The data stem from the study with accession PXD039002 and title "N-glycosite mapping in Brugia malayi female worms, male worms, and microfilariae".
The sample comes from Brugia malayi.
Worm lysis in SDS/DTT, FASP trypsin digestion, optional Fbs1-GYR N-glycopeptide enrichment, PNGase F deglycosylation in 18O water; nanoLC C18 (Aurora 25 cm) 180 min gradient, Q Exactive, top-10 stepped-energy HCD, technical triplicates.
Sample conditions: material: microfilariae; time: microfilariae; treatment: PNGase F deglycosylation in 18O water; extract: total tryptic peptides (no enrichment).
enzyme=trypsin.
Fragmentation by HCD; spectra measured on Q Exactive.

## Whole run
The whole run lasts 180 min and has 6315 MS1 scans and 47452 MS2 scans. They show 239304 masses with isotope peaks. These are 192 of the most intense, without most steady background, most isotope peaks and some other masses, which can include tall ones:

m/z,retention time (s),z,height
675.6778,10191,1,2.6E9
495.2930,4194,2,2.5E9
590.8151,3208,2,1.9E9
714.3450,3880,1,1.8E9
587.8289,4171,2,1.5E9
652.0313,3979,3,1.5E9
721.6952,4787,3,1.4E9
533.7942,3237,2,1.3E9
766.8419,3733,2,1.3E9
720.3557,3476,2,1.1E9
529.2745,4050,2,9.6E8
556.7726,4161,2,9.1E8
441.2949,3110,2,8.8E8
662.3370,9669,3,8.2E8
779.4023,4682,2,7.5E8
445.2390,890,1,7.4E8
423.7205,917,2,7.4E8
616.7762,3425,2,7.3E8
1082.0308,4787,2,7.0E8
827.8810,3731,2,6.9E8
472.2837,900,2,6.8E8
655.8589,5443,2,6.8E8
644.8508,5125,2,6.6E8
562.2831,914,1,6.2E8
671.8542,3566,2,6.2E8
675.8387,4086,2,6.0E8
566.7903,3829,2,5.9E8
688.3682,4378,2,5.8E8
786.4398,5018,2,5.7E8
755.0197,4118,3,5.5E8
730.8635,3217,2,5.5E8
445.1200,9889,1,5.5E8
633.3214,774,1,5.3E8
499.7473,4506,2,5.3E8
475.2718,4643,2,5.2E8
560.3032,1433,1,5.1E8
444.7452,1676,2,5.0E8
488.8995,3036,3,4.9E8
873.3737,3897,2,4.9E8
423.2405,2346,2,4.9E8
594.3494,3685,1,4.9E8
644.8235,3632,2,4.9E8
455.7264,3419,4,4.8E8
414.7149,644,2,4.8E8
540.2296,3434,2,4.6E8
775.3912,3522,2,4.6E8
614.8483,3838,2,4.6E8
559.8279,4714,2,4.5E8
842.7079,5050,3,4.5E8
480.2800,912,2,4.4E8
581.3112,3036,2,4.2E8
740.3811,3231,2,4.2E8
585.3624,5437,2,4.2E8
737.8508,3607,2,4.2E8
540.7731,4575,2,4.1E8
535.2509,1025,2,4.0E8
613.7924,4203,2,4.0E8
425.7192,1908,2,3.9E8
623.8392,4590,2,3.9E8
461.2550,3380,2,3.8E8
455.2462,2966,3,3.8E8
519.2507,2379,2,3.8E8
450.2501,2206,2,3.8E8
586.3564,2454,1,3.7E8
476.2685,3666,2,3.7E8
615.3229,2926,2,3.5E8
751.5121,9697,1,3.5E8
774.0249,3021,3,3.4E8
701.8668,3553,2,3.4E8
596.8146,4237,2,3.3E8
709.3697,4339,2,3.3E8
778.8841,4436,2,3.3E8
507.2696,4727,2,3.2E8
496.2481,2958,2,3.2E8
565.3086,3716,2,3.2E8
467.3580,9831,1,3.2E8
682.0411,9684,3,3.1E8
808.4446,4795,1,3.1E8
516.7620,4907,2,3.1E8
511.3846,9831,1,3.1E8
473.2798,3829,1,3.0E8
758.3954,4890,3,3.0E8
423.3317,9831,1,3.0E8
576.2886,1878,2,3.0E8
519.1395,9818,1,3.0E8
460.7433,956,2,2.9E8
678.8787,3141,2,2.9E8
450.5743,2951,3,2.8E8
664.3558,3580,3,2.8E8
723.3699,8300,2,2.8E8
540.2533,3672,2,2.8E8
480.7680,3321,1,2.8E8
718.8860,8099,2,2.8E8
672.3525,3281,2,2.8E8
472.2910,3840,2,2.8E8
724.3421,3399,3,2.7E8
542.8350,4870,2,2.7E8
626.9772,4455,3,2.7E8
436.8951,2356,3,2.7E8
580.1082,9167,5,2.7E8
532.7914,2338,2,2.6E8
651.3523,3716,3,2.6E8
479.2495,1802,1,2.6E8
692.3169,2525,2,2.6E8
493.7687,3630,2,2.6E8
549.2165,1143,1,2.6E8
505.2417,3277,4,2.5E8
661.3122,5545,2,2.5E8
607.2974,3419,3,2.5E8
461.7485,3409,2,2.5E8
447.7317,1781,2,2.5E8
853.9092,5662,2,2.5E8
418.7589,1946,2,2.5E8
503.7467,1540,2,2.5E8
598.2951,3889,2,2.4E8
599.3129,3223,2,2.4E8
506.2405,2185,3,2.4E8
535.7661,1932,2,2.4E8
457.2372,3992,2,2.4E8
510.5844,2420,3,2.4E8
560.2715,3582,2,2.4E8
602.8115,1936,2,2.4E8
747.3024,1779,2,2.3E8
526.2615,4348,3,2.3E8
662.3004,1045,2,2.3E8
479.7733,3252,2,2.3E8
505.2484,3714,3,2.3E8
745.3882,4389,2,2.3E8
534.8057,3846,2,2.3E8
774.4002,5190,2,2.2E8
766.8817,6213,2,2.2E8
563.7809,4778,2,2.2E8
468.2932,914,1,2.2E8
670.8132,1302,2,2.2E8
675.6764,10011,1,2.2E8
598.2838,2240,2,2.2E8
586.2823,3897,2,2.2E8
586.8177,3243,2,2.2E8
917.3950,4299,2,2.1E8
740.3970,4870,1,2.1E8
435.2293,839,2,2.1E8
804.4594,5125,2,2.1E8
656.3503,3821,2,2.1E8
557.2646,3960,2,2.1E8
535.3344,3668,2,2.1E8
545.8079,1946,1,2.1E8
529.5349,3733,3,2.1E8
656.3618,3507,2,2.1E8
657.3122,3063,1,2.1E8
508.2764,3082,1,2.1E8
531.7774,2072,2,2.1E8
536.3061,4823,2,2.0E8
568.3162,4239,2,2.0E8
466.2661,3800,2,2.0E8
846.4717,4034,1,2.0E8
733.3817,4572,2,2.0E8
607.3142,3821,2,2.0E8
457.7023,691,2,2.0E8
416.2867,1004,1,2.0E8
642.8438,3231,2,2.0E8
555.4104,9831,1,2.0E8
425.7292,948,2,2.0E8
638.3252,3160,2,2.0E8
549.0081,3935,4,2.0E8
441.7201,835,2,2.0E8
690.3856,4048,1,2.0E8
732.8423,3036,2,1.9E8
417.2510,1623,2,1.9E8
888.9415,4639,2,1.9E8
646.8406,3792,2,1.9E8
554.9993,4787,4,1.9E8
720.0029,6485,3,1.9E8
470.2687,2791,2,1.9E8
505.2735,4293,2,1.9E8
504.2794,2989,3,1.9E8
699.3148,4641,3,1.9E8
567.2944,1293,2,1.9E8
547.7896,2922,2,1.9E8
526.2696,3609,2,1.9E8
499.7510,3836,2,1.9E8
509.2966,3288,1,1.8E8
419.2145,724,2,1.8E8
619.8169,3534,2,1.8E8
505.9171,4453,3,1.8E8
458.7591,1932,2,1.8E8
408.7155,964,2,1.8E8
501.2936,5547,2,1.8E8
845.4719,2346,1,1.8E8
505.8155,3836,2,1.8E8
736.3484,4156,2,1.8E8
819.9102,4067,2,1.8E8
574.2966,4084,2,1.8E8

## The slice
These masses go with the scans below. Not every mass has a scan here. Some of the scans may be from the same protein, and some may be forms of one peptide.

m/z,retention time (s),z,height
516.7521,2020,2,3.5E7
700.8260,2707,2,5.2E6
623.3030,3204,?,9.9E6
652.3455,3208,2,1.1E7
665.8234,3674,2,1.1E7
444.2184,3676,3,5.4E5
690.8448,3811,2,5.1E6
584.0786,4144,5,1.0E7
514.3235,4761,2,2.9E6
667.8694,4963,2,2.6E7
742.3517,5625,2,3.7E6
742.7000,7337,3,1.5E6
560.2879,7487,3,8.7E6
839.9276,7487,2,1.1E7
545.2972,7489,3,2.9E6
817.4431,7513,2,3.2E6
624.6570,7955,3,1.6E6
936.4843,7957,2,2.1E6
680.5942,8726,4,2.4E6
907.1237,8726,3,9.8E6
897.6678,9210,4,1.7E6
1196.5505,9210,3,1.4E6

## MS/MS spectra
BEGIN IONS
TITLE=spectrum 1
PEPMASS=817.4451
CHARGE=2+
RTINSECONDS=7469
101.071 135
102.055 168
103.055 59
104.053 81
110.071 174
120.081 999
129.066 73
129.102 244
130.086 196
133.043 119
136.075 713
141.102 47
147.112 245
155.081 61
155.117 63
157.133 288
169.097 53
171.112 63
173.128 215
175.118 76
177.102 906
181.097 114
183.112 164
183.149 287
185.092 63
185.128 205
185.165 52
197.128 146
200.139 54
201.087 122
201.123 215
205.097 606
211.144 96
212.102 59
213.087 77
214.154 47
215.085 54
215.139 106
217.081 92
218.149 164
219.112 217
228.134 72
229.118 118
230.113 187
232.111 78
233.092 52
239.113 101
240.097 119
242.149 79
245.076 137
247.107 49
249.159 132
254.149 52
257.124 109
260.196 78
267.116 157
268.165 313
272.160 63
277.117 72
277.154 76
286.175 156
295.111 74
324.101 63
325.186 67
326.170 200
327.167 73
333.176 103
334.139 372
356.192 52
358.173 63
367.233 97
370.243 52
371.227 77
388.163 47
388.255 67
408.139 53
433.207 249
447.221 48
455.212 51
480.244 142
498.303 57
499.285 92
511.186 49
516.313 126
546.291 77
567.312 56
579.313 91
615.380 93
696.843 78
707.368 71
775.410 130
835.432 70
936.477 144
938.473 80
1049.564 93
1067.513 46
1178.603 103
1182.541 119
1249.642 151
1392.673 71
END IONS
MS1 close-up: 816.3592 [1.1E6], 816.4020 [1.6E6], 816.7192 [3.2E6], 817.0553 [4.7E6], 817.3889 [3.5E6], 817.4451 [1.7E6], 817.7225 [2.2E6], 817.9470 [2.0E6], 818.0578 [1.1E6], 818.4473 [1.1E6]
Peak labels: 147.112: y1 +K, 218.149: y2 +A, 333.176: y3 +D, 480.244: y4 +F, 579.313: y5 +V, 707.368: y6 +Q, 835.432: y7 +Q, 936.477: y8 +T, 1049.564: y9 +L, 1178.603: y10 +E, 1249.642: y11 +A, 185.128: b2 +AL, 286.175: b3 +T, 129.102: y1-18, 130.086: y1-17, 200.139: y2-18, 201.123: y2-17, 268.165: b3-18, 367.233: b4-18, 567.312: b6-18, 157.133: a2, 254.149: int TVA-18, 272.160: int TVA, 334.139: int FDA, 356.192: int QQV, 358.173: int TQQ, 433.207: int VFDA, 101.071: Imm-Q, 102.055: Imm-E, 120.081: Imm-F
Assignment: ALTVAELTQQVFDAK (confidence 99%)
Protein: a variant or close relative of Tubulin beta chain (bma-ben-1, A0A1U7F2B2)

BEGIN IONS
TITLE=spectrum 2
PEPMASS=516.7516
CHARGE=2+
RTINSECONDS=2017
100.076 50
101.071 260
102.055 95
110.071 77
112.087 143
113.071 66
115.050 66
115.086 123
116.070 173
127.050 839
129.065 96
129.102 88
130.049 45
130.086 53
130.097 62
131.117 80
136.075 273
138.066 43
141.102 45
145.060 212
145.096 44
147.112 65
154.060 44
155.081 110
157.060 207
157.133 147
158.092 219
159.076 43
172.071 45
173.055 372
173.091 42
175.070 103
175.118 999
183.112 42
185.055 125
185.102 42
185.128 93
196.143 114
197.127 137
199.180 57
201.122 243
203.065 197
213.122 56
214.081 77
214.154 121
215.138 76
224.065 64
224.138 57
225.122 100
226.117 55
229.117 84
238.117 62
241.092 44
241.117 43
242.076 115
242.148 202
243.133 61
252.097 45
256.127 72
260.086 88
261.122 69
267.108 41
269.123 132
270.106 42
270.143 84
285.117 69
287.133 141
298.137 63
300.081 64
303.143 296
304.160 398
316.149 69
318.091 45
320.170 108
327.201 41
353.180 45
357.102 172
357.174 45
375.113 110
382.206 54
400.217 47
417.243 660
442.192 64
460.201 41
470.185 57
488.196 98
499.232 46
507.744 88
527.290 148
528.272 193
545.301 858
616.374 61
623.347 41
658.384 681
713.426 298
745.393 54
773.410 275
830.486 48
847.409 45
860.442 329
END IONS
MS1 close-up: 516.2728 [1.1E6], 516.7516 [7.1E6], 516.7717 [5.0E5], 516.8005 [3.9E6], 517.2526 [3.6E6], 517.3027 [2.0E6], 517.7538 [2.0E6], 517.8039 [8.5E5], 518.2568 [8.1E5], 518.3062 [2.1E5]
Peak labels: 175.118: y1 +R, 304.160: y2 +E, 417.243: y3 +I, 545.301: y4 +Q, 658.384: y5 +L, 773.410: y6 +D, 860.442: y7 +S, 173.055: b2 +GD, 260.086: b3 +S, 375.113: b4 +D, 488.196: b5 +L, 158.092: y1-17, 287.133: y2-17, 400.217: y3-17, 527.290: y4-18, 528.272: y4-17, 242.076: b3-18, 357.102: b4-18, 470.185: b5-18, 145.060: a2, 460.201: a5, 507.744: precursor-18(2+), 175.070: int DS-28, 185.055: int DS-18, 201.122: int DL-28, 203.065: int DS, 214.154: int LQ-28, 215.138: int IE-28, 225.122: int IE-18, 229.117: int DL, 242.148: int LQ, 243.133: int IE, 298.137: int SDL-18, 300.081: int DSD-18, 316.149: int SDL, 318.091: int DSD, 357.174: int DLQ, 101.071: Imm-Q, 102.055: Imm-E, 112.087: Imm-R-17
Assignment: GDSDLQIER (confidence 50%) or GDSDLQLER (confidence 50%)
Protein: Tubulin beta chain (bma-ben-1, A0A1U7F2B2)

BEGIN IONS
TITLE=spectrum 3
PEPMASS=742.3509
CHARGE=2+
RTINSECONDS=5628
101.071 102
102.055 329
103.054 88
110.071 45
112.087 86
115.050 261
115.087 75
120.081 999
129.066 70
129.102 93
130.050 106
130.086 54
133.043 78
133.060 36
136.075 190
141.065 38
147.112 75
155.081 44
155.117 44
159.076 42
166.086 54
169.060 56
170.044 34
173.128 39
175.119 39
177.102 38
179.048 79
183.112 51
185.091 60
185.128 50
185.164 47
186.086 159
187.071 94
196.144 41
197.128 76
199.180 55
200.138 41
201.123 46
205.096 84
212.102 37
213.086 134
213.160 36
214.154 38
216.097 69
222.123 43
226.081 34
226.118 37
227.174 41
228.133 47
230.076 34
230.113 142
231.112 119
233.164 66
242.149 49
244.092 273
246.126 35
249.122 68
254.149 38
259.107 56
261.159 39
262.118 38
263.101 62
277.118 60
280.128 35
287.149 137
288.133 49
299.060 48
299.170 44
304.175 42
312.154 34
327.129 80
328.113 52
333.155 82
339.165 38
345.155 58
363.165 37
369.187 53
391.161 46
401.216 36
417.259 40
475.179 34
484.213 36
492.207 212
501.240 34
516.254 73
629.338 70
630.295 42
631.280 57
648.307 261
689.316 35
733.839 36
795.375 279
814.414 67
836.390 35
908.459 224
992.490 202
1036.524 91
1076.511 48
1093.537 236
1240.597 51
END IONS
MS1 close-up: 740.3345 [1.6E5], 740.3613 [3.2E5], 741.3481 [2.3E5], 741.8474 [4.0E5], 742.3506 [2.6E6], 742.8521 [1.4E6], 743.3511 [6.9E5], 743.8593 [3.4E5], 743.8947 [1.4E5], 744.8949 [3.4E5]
Peak labels: 166.086: y1 +F, 280.128: y2 +N, 492.207: y4 +PD, 648.307: y5 +R, 795.375: y6 +F, 908.459: y7 +L, 1036.524: y8 +Q, 1093.537: y9 +G, 1240.597: y10 +F, 115.050: b2 +GG, 244.092: b3 +E, 391.161: b4 +F, 689.316: b7 +GQL, 836.390: b8 +F, 992.490: b9 +R, 262.118: y2-18, 263.101: y2-17, 475.179: y4-17, 630.295: y5-18, 631.280: y5-17, 1076.511: y9-17, 226.081: b3-18, 216.097: a3, 363.165: a4, 733.839: precursor-17(2+), 159.076: int GE-28, 169.060: int GE-18, 177.102: int FG-28, 185.091: int PD-28, 186.086: int GQ, 187.071: int GE, 205.096: int FG, 213.086: int PD, 214.154: int QL-28, 230.076: int DN, 233.164: int LF-28, 242.149: int QL, 249.122: int EF-28, 259.107: int EF-18, 261.159: int LF, 277.118: int EF, 299.170: int GQL, 304.175: int FR, 327.129: int PDN, 333.155: int FGQ, 369.187: int RPD, 417.259: int LFR, 516.254: int FRPD, 101.071: Imm-Q, 102.055: Imm-E, 112.087: Imm-R-17, 120.081: Imm-F
Assignment: GGEFGQLFRPDNF (confidence 99%)
Protein: Tubulin beta chain (bma-ben-1, A0A1U7F2B2)

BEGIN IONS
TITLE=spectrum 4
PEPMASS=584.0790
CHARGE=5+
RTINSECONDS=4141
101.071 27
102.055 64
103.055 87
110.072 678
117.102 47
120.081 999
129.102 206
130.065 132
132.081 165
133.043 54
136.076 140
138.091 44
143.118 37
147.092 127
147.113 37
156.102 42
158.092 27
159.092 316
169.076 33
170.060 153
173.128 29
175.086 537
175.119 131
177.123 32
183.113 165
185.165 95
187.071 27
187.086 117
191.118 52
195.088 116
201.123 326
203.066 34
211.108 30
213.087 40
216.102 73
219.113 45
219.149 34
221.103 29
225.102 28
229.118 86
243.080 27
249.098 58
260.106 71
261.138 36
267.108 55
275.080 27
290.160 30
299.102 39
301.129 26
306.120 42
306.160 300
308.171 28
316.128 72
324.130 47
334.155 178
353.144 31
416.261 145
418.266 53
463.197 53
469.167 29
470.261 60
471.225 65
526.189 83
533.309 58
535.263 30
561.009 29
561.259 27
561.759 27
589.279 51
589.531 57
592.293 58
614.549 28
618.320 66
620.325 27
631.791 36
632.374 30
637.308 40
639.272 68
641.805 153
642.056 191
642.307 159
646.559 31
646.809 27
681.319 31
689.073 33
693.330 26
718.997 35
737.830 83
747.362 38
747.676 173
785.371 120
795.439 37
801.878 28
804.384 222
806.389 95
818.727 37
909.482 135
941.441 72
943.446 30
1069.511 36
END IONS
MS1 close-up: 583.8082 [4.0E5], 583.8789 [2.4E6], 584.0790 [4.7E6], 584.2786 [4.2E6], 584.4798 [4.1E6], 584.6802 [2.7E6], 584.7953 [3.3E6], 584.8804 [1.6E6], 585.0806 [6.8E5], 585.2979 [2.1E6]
Peak labels: 175.119: y1 +R, 416.261: y3 +LQ, 618.320: y5 +SD, 747.362: y6 +E, 804.384: y7 +G, 941.441: y8 +H, 471.225: y8(2+), 631.791: y11(2+) +GTY, 737.830: y13(2+) +PD, 801.878: y14(2+) +K, 637.308: y17(3+) +HGI, 747.676: y20(3+) +SDE, 785.371: y21(3+) +I, 334.155: b2 +FW, 463.197: b3 +E, 158.092: y1-17, 306.160: a2, 173.128: int IS-28, 183.113: int IS-18, 187.071: int GE, 195.088: int HG, 201.123: int IS, 203.066: int SD, 211.108: int EV-18, 213.087: int PD, 229.118: int EV, 249.098: int EH-18, 267.108: int EH, 301.129: int YH, 306.120: int EHG-18, 308.171: int HGI, 316.128: int WE, 324.130: int EHG, 469.167: int SDEH, 101.071: Imm-Q, 102.055: Imm-E, 110.072: Imm-H, 120.081: Imm-F, 136.076: Imm-Y, 159.092: Imm-W
Assignment: FWEVISDEHGIKPDGTYHGESDLQR as its M+1 isotope (confidence 99%)
Protein: a variant or close relative of Tubulin beta chain (bma-ben-1, A0A1U7F2B2)

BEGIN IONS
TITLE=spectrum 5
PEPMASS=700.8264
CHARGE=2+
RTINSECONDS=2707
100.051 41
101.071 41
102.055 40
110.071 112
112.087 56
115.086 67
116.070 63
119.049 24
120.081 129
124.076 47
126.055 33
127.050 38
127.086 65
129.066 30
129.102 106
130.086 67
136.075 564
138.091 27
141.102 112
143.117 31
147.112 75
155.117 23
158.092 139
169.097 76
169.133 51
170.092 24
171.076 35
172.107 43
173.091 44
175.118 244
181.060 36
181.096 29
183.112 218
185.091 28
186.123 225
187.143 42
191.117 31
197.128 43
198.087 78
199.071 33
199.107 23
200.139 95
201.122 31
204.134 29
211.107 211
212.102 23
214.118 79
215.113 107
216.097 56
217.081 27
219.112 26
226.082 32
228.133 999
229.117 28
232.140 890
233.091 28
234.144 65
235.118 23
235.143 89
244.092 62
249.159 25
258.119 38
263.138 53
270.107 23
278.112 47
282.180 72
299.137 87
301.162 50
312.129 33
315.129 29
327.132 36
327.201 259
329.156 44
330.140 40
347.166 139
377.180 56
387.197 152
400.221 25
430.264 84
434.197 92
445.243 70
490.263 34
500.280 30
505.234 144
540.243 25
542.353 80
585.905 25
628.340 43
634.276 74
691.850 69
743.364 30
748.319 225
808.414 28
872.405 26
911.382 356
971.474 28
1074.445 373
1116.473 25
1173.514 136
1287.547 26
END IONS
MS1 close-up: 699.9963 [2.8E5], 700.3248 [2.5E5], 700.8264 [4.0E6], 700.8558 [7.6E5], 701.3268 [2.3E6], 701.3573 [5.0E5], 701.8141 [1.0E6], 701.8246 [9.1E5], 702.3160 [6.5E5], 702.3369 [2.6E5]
Peak labels: 175.118: y1 +R, 232.140: y2 +G, 347.166: y3 +N[Deamidated], 434.197: y4 +S, 505.234: y5 +A, 634.276: y6 +E, 748.319: y7 +N, 911.382: y8 +Y, 1074.445: y9 +Y, 1173.514: y10 +V, 1287.547: y11 +N, 228.133: b2 +IN, 327.201: b3 +V, 490.263: b4 +Y, 158.092: y1-17, 215.113: y2-17, 329.156: y3-18, 330.140: y3-17, 211.107: b2-17, 200.139: a2, 186.123: int NV-28, 214.118: int NV, 216.097: int NE-28, 226.082: int NE-18, 235.143: int VY-28, 244.092: int NE, 263.138: int VY, 278.112: int YN, 299.137: int YY-28, 315.129: int NEA, 327.132: int YY, 377.180: int NVY, 540.243: int NVYY, 102.055: Imm-E, 112.087: Imm-R-17, 136.075: Imm-Y
Assignment: INVYYNEASN[Deamidated]GR (confidence 99%)
Protein: a variant or close relative of Tubulin beta chain (bma-ben-1, A0A1U7F2B2)

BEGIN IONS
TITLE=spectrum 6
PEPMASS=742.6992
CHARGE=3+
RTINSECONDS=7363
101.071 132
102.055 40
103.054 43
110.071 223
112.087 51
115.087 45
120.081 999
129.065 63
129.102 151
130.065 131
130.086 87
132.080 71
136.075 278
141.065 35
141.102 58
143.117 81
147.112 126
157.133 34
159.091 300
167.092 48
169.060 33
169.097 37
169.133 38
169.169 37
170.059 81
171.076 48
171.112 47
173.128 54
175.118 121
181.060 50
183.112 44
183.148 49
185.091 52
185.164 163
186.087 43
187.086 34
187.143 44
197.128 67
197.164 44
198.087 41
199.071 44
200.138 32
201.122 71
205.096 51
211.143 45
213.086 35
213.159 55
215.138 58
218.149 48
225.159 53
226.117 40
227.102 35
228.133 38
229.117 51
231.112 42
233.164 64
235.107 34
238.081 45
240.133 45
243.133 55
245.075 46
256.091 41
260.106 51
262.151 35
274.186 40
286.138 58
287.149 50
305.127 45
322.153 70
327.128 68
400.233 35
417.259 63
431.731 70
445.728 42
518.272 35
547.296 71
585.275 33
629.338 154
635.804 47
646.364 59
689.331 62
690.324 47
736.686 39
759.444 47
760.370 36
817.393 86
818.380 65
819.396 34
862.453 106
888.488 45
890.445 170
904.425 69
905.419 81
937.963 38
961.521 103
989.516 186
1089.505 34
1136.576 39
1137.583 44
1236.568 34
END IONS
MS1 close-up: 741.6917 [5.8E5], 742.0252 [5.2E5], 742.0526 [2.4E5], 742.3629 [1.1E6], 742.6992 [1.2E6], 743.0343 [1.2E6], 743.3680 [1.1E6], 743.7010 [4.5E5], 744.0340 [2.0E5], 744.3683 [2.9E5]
Peak labels: 147.112: y1 +K, 218.149: y2 +A, 518.272: y4 +NW, 689.331: y6 +GN, 760.370: y7 +A, 817.393: y8 +G, 904.425: y9 +S, 1089.505: y11 +GQ, 1236.568: y12 +F, 417.259: b3 +LFR, 629.338: b5 +PD, 890.445: b7 +NF, 445.728: b7(2+), 989.516: b8 +V, 1136.576: b9 +F, 129.102: y1-18, 130.086: y1-17, 200.138: y2-18, 201.122: y2-17, 400.233: b3-17, 233.164: a2, 862.453: a7, 961.521: a8, 736.686: precursor-17(3+), 186.087: int GAG, 327.128: int PDN, 101.071: Imm-Q, 112.087: Imm-R-17, 120.081: Imm-F, 159.091: Imm-W, 1137.583: b9 iso1
Assignment: LFRPDNFVFGQSGAGNNWAK as its M+1 isotope (confidence 90%)
Protein: Tubulin beta chain (bma-ben-1, A0A1U7F2B2)

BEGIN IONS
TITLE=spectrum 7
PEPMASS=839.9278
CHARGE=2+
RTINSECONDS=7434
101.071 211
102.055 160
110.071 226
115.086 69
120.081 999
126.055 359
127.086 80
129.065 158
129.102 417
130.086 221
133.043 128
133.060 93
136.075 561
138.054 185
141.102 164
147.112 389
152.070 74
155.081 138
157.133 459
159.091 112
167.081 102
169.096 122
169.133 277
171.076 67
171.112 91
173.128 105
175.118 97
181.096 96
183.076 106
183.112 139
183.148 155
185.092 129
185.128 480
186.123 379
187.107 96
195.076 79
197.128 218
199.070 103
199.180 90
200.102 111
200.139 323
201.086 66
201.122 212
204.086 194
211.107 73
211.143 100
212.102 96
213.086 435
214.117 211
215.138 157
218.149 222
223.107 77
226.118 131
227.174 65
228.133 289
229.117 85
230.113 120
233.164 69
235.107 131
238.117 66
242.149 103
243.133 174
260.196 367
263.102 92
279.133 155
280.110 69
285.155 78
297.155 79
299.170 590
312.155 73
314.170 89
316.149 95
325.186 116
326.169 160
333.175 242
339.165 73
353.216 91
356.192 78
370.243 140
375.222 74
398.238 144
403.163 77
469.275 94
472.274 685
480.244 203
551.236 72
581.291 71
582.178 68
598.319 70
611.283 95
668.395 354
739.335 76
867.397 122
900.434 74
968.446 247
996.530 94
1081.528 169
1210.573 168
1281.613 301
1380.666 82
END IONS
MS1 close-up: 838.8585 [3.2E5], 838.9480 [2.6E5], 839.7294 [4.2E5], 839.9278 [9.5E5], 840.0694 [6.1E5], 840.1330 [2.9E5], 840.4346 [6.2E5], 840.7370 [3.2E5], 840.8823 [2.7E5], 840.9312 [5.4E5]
Peak labels: 147.112: y1 +K, 218.149: y2 +A, 333.175: y3 +D, 480.244: y4 +F, 611.283: y5 +M, 739.335: y6 +Q, 867.397: y7 +Q, 968.446: y8 +T, 1081.528: y9 +L, 1210.573: y10 +E, 1281.613: y11 +A, 1380.666: y12 +V, 185.128: b2 +AL, 299.170: b3 +N, 398.238: b4 +V, 469.275: b5 +A, 598.319: b6 +E, 129.102: y1-18, 130.086: y1-17, 200.139: y2-18, 201.122: y2-17, 316.149: y3-17, 581.291: b6-17, 157.133: a2, 370.243: a4, 285.155: int NVA, 314.170: int AEL, 101.071: Imm-Q, 102.055: Imm-E, 120.081: Imm-F
Assignment: ALNVAELTQQMFDAK (confidence 99%)
Protein: Tubulin beta chain (bma-ben-1, A0A1U7F2B2)
Probable co-eluting peptide: QNDDGSLELEC[Carbamidomethyl]FLEAQPVPDIK, charge 3, m/z 839.73; its peaks: 260.196: y2, 375.222: y3, 472.274: y4, 668.395: y6, 996.530: y9

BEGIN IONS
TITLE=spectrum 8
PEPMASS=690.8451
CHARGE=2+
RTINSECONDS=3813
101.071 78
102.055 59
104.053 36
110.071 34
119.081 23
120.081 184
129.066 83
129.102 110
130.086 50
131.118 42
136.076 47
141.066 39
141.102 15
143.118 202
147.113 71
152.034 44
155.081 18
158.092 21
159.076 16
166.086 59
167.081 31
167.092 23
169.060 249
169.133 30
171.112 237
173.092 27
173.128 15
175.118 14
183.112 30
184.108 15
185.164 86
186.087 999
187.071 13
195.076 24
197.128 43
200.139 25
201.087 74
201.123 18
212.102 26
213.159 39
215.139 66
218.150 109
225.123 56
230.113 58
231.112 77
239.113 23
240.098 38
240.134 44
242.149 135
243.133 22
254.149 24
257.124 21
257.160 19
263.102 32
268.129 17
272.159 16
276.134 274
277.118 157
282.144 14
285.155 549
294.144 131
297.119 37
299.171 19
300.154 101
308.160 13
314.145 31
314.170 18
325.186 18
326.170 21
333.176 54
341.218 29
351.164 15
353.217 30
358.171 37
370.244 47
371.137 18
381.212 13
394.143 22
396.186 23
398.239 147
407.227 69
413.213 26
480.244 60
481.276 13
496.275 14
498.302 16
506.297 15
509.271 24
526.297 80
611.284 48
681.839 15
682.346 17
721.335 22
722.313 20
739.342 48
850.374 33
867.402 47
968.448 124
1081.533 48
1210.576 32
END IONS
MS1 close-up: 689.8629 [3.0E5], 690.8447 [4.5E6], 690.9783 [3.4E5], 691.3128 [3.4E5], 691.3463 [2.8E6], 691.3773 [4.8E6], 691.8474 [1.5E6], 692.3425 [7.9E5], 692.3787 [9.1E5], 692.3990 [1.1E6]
Relative to scan 7, the neutral mass is about 298.17 Da lighter. Recurring here: that scan's y3, y4, y5, y6, y7, y8, y9 and y10. Shifted by that mass: that scan's b5 to 171.112 (b2 here), b6 to 300.154 (b3 here).
Peak labels: 147.113: y1 +K, 218.150: y2 +A, 333.176: y3 +D, 480.244: y4 +F, 611.284: y5 +M, 739.342: y6 +Q, 867.402: y7 +Q, 968.448: y8 +T, 1081.533: y9 +L, 1210.576: y10 +E, 171.112: b2 +VA, 300.154: b3 +E, 129.102: y1-18, 130.086: y1-17, 200.139: y2-18, 201.123: y2-17, 721.335: y6-18, 722.313: y6-17, 850.374: y7-17, 282.144: b3-18, 496.275: b5-18, 143.118: a2, 272.159: a3, 681.839: precursor-18(2+), 314.170: int AEL, 358.171: int TQQ, 394.143: int MFD, 101.071: Imm-Q, 102.055: Imm-E, 104.053: Imm-M, 120.081: Imm-F, 682.346: precursor-18(2+) iso1
Assignment: VAELTQQMFDAK (confidence 99%)
Protein: Tubulin beta chain (bma-ben-1, A0A1U7F2B2)

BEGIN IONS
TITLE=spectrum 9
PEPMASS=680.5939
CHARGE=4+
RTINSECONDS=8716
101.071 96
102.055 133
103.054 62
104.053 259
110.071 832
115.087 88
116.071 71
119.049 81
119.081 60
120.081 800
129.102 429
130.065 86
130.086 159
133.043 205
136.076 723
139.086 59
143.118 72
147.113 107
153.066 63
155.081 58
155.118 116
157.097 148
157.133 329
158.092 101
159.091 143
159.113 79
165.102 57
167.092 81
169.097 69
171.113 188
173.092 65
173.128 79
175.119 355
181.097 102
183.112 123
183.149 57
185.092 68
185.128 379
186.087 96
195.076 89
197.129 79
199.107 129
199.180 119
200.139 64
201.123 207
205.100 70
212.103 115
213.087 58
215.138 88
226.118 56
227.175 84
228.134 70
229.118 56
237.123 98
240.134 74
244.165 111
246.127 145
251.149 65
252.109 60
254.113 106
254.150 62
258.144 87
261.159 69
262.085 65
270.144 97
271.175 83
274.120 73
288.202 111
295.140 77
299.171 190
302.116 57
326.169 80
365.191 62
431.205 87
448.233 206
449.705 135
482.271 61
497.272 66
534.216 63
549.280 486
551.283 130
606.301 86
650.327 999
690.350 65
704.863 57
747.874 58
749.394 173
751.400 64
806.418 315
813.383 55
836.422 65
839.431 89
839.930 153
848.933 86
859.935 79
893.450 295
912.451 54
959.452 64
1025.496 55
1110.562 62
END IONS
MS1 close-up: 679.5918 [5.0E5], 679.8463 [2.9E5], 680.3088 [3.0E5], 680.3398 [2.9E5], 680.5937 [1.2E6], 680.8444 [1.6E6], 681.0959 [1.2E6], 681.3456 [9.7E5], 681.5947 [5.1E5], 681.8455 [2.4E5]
Peak labels: 175.119: y1 +R, 288.202: y2 +L, 448.233: y3 +C[Carbamidomethyl], 549.280: y4 +T, 650.327: y5 +T, 749.394: y6 +V, 806.418: y7 +G, 893.450: y8 +S, 185.128: b2 +LA, 299.171: b3 +N, 497.272: b5 +PT, 704.863: b13(2+), 158.092: y1-17, 431.205: y3-17, 839.431: b16-18(2+), 839.930: b16-17(2+), 157.133: a2, 271.175: a3, 129.102: int GV-28, 157.097: int GV, 171.113: int PT-28, 173.128: int VT-28, 181.097: int PT-18, 183.112: int VT-18, 186.087: int AN, 199.107: int PT, 200.139: int LN-28, 201.123: int VT, 212.103: int NP, 228.134: int LN, 229.118: int DL, 240.134: int GVT-18, 246.127: int C[Carbamidomethyl]L-28, 251.149: int HL, 252.109: int NH, 258.144: int GVT, 262.085: int TC[Carbamidomethyl], 274.120: int C[Carbamidomethyl]L, 365.191: int LNH, 534.216: int PTYGD, 104.053: Imm-M, 110.071: Imm-H, 133.043: Imm-C(cam), 136.076: Imm-Y
Assignment: LANPTYGDLNHLVSVTMSGVTTC[Carbamidomethyl]LR (confidence 99%)
Protein: Tubulin beta chain (bma-ben-1, A0A1U7F2B2)

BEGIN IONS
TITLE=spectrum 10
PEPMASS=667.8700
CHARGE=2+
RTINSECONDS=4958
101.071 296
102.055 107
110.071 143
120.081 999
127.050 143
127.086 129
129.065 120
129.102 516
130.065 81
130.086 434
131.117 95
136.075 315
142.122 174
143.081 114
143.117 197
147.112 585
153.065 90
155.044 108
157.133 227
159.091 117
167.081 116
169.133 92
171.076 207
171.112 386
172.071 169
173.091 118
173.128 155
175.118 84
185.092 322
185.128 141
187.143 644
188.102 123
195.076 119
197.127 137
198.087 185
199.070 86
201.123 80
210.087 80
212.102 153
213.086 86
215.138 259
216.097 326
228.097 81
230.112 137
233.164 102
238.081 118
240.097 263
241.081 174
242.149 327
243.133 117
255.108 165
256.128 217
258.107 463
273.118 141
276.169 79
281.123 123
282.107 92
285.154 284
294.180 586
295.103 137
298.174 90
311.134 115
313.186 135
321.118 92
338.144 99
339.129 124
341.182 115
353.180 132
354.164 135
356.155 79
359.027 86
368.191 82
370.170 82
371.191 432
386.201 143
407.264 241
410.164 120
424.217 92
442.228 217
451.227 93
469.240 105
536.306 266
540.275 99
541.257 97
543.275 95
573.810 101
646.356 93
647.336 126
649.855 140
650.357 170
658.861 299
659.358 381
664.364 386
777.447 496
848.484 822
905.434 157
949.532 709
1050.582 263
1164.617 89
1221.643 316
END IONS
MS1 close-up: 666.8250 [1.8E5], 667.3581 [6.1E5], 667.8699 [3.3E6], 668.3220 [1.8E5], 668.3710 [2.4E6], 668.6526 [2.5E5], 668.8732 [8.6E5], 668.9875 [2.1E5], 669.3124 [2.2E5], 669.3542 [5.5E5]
Peak labels: 147.112: y1 +K, 294.180: y2 +F, 407.264: y3 +L, 536.306: y4 +E, 664.364: y5 +Q, 777.447: y6 +I, 848.484: y7 +A, 949.532: y8 +T, 1050.582: y9 +T, 1164.617: y10 +N, 1221.643: y11 +G, 171.112: b2 +IG, 285.154: b3 +N, 386.201: b4 +T, 129.102: y1-18, 130.086: y1-17, 276.169: y2-18, 646.356: y5-18, 647.336: y5-17, 573.810: y10-18(2+), 368.191: b4-18, 469.240: b5-18, 540.275: b6-18, 541.257: b6-17, 143.117: a2, 658.861: precursor-18(2+), 659.358: precursor-17(2+), 157.133: int AI-28, 172.071: int GN, 173.091: int TA, 185.128: int AI, 188.102: int NT-28, 198.087: int NT-18, 215.138: int EL-28, 216.097: int NT, 230.112: int QE-28, 240.097: int QE-18, 242.149: int IQ, 243.133: int EL, 255.108: int GNT-18, 258.107: int QE, 273.118: int GNT, 313.186: int AIQ, 353.180: int IQE-18, 371.191: int IQE, 442.228: int AIQE, 101.071: Imm-Q, 102.055: Imm-E, 120.081: Imm-F
Assignment: IGNTTAIQELFK (confidence 99%)
Protein: Tubulin beta chain (bma-ben-1, A0A1U7F2B2)

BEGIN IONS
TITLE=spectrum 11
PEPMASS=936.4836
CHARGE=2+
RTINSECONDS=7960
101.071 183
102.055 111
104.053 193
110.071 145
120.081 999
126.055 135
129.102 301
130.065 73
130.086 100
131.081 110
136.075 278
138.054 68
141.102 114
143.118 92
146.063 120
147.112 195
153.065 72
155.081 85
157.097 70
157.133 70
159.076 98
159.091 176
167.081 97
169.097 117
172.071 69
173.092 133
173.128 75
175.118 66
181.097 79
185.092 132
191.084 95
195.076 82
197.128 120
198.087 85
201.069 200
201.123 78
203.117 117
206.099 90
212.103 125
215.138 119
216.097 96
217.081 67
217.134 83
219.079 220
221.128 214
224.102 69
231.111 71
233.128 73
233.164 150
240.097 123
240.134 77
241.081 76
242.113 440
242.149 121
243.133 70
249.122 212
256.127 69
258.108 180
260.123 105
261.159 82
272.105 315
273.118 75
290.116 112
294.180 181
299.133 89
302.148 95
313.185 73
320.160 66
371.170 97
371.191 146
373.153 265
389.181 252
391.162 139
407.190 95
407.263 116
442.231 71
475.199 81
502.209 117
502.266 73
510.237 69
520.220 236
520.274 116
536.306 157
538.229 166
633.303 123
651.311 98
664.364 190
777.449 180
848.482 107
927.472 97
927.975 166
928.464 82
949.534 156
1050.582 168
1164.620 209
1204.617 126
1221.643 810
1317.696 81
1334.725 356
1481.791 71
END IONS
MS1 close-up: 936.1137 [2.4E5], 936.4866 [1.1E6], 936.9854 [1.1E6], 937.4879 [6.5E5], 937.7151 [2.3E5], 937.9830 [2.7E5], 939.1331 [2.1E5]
Against scan 10, the neutral mass is about 537.23 Da heavier. Recurring here: that scan's y4, y5, y6, y7, y8, y9, y10 and y11.
Peak labels: 147.112: y1 +K, 294.180: y2 +F, 407.263: y3 +L, 536.306: y4 +E, 664.364: y5 +Q, 777.449: y6 +I, 848.482: y7 +A, 949.534: y8 +T, 1050.582: y9 +T, 1164.620: y10 +N, 1221.643: y11 +G, 1334.725: y12 +I, 1481.791: y13 +F, 219.079: b2 +MS, 290.116: b3 +A, 391.162: b4 +T, 538.229: b5 +F, 651.311: b6 +I, 129.102: y1-18, 130.086: y1-17, 1204.617: y11-17, 1317.696: y12-17, 201.069: b2-18, 272.105: b3-18, 373.153: b4-18, 520.220: b5-18, 633.303: b6-18, 191.084: a2, 510.237: a5, 927.472: precursor-18(2+), 131.081: int SA-28, 155.081: int AT-18, 159.076: int SA, 172.071: int GN, 173.092: int AT, 198.087: int NT-18, 215.138: int EL-28, 216.097: int NT, 221.128: int TF-28, 231.111: int TF-18, 233.164: int FI-28, 240.097: int QE-18, 242.113: int SAT-18, 242.149: int IQ, 243.133: int EL, 249.122: int TF, 258.108: int QE, 260.123: int SAT, 261.159: int FI, 273.118: int GNT, 302.148: int ATF-18, 313.185: int AIQ, 320.160: int ATF, 371.191: int IQE, 407.190: int SATF, 442.231: int AIQE, 101.071: Imm-Q, 102.055: Imm-E, 104.053: Imm-M, 120.081: Imm-F, 927.975: precursor-18(2+) iso1
Assignment: MSATFIGNTTAIQELFK (confidence 99%)
Protein: Tubulin beta chain (bma-ben-1, A0A1U7F2B2)

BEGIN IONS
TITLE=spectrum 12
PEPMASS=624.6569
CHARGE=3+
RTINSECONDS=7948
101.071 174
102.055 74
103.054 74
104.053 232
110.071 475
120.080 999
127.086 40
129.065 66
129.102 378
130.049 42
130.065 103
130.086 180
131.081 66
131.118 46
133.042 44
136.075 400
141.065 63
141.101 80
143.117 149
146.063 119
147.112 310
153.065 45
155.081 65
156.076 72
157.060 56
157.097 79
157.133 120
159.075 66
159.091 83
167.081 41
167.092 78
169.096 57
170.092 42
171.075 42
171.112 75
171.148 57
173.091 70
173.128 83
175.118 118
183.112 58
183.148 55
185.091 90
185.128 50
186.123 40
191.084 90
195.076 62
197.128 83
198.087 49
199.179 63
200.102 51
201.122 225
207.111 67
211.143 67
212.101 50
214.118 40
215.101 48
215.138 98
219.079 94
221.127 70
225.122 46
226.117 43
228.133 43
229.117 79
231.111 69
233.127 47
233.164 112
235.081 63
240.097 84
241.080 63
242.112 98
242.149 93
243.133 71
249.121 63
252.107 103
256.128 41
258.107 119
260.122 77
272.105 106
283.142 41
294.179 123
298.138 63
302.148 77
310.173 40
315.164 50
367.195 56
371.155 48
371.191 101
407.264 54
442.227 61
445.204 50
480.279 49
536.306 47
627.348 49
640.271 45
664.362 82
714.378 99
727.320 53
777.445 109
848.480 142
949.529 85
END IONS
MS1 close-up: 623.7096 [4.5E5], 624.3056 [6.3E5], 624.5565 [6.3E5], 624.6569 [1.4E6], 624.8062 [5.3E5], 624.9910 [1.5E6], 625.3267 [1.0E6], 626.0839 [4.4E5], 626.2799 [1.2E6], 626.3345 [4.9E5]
The same neutral mass as scan 11, at another charge and at about the same time. Shared peaks include that scan's y1, y2, y3, y4, y5, y6, y7 and y8.
Peak labels: 147.112: y1 +K, 294.179: y2 +F, 407.264: y3 +L, 536.306: y4 +E, 664.362: y5 +Q, 777.445: y6 +I, 848.480: y7 +A, 949.529: y8 +T, 219.079: b2 +MS, 129.102: y1-18, 130.086: y1-17, 272.105: b3-18, 191.084: a2, 242.112: int SAT-18, 260.122: int SAT, 371.191: int IQE, 442.227: int AIQE, 101.071: Imm-Q, 102.055: Imm-E, 104.053: Imm-M, 120.080: Imm-F
Assignment: MSATFIGNTTAIQELFK (confidence 99%)
Protein: Tubulin beta chain (bma-ben-1, A0A1U7F2B2)

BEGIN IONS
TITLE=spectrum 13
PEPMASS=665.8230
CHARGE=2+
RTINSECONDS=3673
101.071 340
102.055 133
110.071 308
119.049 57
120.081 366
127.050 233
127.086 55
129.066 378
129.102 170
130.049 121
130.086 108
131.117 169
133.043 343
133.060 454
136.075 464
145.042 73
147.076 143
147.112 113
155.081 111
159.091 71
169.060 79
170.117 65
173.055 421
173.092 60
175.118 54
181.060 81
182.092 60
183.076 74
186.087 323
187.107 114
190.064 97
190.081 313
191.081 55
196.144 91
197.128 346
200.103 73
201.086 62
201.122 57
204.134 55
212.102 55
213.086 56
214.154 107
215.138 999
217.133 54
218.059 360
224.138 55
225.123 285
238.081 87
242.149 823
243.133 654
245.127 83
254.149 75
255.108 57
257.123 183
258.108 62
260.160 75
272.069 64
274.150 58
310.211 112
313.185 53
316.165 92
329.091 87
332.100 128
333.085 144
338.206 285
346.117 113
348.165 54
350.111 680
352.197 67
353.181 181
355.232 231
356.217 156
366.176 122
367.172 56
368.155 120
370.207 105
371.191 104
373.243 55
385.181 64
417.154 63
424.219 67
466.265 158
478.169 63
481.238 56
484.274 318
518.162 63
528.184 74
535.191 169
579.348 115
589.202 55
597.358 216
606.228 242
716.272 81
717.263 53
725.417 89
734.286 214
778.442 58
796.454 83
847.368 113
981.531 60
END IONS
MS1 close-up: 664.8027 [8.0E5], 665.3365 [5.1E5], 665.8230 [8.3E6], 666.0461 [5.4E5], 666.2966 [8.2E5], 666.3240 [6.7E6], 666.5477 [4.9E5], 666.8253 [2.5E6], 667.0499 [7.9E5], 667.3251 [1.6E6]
Peak labels: 133.060: y1 +N, 190.081: y2 +G, 350.111: y3 +C[Carbamidomethyl], 478.169: y4 +Q, 535.191: y5 +G, 606.228: y6 +A, 734.286: y7 +Q, 847.368: y8 +I, 243.133: b2 +EI, 356.217: b3 +L, 484.274: b4 +Q, 597.358: b5 +I, 725.417: b6 +Q, 796.454: b7 +A, 981.531: b9 +GQ, 173.055: y2-17, 332.100: y3-18, 333.085: y3-17, 518.162: y5-17, 589.202: y6-17, 717.263: y7-17, 225.123: b2-18, 338.206: b3-18, 466.265: b4-18, 579.348: b5-18, 778.442: b7-18, 102.055: a1, 215.138: a2, 129.066: int AG, 186.087: int GQ, 190.064: int C[Carbamidomethyl]G-28, 200.103: int QA, 214.154: int LQ-28, 218.059: int C[Carbamidomethyl]G, 242.149: int LQ, 257.123: int QAG, 313.185: int IQA, 346.117: int GQC[Carbamidomethyl], 355.232: int ILQ, 370.207: int QIQ, 385.181: int QAGQ, 417.154: int AGQC[Carbamidomethyl], 101.071: Imm-Q, 133.043: Imm-C(cam)
Assignment: EILQIQAGQC[Carbamidomethyl]GN (confidence 99%)
Protein: a variant or close relative of Tubulin beta chain (bma-ben-1, A0A1U7F2B2)

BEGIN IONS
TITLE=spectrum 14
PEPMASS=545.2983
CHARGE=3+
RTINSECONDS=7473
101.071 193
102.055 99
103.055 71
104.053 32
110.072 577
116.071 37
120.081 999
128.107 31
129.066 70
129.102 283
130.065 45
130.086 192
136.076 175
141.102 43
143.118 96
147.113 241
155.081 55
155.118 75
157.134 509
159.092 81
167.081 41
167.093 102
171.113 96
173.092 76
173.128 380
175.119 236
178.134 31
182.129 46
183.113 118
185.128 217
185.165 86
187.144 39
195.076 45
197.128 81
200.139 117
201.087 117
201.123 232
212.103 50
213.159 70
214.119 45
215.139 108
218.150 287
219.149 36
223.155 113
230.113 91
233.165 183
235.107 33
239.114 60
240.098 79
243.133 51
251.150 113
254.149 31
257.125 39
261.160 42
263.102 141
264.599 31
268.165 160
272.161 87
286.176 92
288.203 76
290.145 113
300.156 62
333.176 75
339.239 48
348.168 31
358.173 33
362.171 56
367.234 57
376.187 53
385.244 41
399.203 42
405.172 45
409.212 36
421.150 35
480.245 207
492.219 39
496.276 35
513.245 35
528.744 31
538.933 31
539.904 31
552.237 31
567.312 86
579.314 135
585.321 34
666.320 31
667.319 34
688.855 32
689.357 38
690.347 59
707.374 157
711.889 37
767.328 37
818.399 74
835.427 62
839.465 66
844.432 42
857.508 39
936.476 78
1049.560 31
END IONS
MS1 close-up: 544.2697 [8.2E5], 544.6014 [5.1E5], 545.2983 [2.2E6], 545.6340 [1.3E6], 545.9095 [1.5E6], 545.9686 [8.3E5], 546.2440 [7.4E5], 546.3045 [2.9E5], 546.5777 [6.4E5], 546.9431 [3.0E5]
The same neutral mass as scan 1, at another charge and at about the same time. Shared peaks include scan 1's y2, y3, y4, y5, y6, y7, y8 and y9.
Peak labels: 147.113: y1 +K, 218.150: y2 +A, 333.176: y3 +D, 167.093: y3(2+), 480.245: y4 +F, 579.314: y5 +V, 707.374: y6 +Q, 835.427: y7 +Q, 936.476: y8 +T, 1049.560: y9 +L, 185.128: b2 +AL, 286.176: b3 +T, 385.244: b4 +V, 585.321: b6 +AE, 129.102: y1-18, 130.086: y1-17, 200.139: y2-18, 201.123: y2-17, 689.357: y6-18, 690.347: y6-17, 818.399: y7-17, 409.212: y7-18(2+), 268.165: b3-18, 367.234: b4-18, 567.312: b6-18, 157.134: a2, 143.118: int VA-28, 171.113: int VA, 173.092: int AE-28, 187.144: int LT-28, 197.128: int LT-18, 201.087: int AE, 212.103: int TQ-18, 215.139: int LT, 230.113: int TQ, 235.107: int FD-28, 243.133: int EL, 254.149: int TVA-18, 257.125: int QQ, 263.102: int FD, 272.161: int TVA, 300.156: int VAE, 358.173: int TQQ, 362.171: int VFD, 101.071: Imm-Q, 102.055: Imm-E, 120.081: Imm-F
Assignment: ALTVAELTQQVFDAK (confidence 99%)
Protein: a variant or close relative of Tubulin beta chain (bma-ben-1, A0A1U7F2B2)

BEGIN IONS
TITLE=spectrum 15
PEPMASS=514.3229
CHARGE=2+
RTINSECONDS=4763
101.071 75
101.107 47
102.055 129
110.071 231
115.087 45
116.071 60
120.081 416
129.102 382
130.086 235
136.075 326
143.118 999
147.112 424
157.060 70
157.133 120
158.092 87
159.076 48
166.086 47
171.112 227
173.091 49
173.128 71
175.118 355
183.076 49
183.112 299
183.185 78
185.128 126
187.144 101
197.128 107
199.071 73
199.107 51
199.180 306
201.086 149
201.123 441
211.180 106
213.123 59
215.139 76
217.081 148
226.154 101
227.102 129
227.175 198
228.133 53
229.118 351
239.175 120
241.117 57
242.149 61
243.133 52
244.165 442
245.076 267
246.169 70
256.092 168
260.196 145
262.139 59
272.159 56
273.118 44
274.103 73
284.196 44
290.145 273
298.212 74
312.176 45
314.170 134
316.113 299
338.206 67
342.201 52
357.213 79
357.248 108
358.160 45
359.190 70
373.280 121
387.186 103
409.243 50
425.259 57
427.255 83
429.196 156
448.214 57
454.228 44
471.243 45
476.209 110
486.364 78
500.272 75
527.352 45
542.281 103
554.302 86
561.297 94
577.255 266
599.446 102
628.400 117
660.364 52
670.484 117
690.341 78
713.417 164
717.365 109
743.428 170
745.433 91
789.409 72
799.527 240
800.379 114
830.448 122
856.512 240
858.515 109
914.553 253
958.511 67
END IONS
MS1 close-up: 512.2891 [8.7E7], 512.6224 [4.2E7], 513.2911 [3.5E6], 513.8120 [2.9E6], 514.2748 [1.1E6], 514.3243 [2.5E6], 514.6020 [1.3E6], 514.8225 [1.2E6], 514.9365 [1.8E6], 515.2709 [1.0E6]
Peak labels: 147.112: y1 +K, 260.196: y2 +I, 373.280: y3 +L, 486.364: y4 +I, 599.446: y5 +L, 670.484: y6 +A, 799.527: y7 +E, 914.553: y8 +D, 229.118: b2 +LD, 358.160: b3 +E, 429.196: b4 +A, 542.281: b5 +L, 129.102: y1-18, 130.086: y1-17, 201.123: a2, 101.107: Imm-K, 102.055: Imm-E
Assignment: LDEALILIK (confidence 99%)
Protein: Signal recognition particle subunit SRP72 (bma-srpa-72, A0A0J9XUM2)

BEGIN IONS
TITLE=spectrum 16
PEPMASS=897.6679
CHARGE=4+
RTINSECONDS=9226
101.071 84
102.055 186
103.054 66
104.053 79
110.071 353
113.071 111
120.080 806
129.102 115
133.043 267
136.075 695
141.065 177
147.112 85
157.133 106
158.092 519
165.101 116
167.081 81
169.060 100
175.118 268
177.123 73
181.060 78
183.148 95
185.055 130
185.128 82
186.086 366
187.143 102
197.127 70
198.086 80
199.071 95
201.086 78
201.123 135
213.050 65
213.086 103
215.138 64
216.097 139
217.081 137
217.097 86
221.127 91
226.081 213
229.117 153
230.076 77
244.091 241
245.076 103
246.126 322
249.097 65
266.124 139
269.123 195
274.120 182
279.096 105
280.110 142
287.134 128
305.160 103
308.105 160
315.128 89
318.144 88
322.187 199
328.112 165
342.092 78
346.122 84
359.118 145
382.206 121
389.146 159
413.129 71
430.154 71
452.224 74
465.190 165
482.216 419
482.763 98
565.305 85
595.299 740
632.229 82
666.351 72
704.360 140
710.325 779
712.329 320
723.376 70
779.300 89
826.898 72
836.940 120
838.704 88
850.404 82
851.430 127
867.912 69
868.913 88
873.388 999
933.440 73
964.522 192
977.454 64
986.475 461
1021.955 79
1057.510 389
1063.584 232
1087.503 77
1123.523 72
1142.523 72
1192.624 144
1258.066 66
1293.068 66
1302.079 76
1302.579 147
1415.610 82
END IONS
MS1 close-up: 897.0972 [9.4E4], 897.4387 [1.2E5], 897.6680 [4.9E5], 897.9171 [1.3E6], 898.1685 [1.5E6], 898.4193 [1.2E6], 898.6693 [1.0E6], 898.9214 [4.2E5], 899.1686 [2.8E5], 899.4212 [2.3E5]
Peak labels: 175.118: y1 +R, 322.187: y2 +F, 482.216: y3 +C[Carbamidomethyl], 595.299: y4 +I, 710.325: y5 +D, 873.388: y6 +Y, 986.475: y7 +L, 1057.510: y8 +A, 1415.610: y11 +DNE, 186.086: b2 +NA, 287.134: b3 +T, 723.376: b7, 851.430: b8 +Q, 964.522: b9 +L, 482.763: b9(2+), 1063.584: b10 +V, 1192.624: b11 +E, 704.360: b13(2+) +NT, 305.160: y2-17, 465.190: y3-17, 169.060: b2-17, 269.123: b3-18, 382.206: b4-18, 867.912: b16-18(2+), 1021.955: b18-17(2+), 1293.068: b23-17(2+), 158.092: a2, 157.133: int AL-28, 185.128: int AL, 187.143: int TL-28, 197.127: int TL-18, 198.086: int NT-18, 199.071: int TD-18, 201.086: int EA, 201.123: int LS, 215.138: int TL, 216.097: int NT, 217.081: int TD, 226.081: int EN-18, 229.117: int VE, 230.076: int DN, 244.091: int EN, 245.076: int DE, 246.126: int C[Carbamidomethyl]I-28, 266.124: int HQ, 274.120: int C[Carbamidomethyl]I, 279.096: int YD, 280.110: int FC[Carbamidomethyl]-28, 308.105: int FC[Carbamidomethyl], 315.128: int NEA, 328.112: int TDE-18, 346.122: int TDE, 359.118: int DNE, 389.146: int C[Carbamidomethyl]ID, 430.154: int DNEA, 452.224: int SVHQ, 101.071: Imm-Q, 102.055: Imm-E, 110.071: Imm-H, 120.080: Imm-F, 133.043: Imm-C(cam), 136.075: Imm-Y
Assignment: NATLSVHQLVENTDETFC[Carbamidomethyl]IDNEALYDIC[Carbamidomethyl]FR (confidence 99%)
Protein: Tubulin beta chain (bma-ben-1, A0A1U7F2B2)

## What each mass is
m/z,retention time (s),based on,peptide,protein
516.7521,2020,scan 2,GDSDLQIER (I or L uncertain),bma-ben-1
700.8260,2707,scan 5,INVYYNEASN[Deamidated]GR,a variant or close relative of bma-ben-1
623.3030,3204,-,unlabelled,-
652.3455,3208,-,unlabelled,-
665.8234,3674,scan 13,EILQIQAGQC[Carbamidomethyl]GN,a variant or close relative of bma-ben-1
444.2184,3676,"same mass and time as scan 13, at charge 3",EILQIQAGQC[Carbamidomethyl]GN,a variant or close relative of bma-ben-1
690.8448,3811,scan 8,VAELTQQMFDAK,bma-ben-1
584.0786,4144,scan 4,FWEVISDEHGIKPDGTYHGESDLQR as its M+1 isotope,a variant or close relative of bma-ben-1
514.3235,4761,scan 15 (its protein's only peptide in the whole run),LDEALILIK,bma-srpa-72 (rests on one peptide)
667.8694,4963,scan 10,IGNTTAIQELFK,bma-ben-1
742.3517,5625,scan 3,GGEFGQLFRPDNF,bma-ben-1
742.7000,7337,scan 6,LFRPDNFVFGQSGAGNNWAK as its M+1 isotope,bma-ben-1
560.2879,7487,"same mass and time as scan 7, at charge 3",ALNVAELTQQMFDAK,bma-ben-1
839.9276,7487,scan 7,ALNVAELTQQMFDAK,bma-ben-1
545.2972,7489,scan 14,ALTVAELTQQVFDAK,a variant or close relative of bma-ben-1
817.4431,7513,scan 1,ALTVAELTQQVFDAK,a variant or close relative of bma-ben-1
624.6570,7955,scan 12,MSATFIGNTTAIQELFK,bma-ben-1
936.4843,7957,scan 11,MSATFIGNTTAIQELFK,bma-ben-1
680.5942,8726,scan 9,LANPTYGDLNHLVSVTMSGVTTC[Carbamidomethyl]LR,bma-ben-1
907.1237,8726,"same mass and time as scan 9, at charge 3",LANPTYGDLNHLVSVTMSGVTTC[Carbamidomethyl]LR,bma-ben-1
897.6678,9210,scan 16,NATLSVHQLVENTDETFC[Carbamidomethyl]IDNEALYDIC[Carbamidomethyl]FR,bma-ben-1
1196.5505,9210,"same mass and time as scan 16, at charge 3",NATLSVHQLVENTDETFC[Carbamidomethyl]IDNEALYDIC[Carbamidomethyl]FR,bma-ben-1

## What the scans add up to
- Scans 1, 2, 3, 4, 5, 6, 7, 8, 9, 10, 11, 12, 13, 14 and 16: 13 peptides of Tubulin beta chain (bma-ben-1, A0A1U7F2B2) or of its close relatives.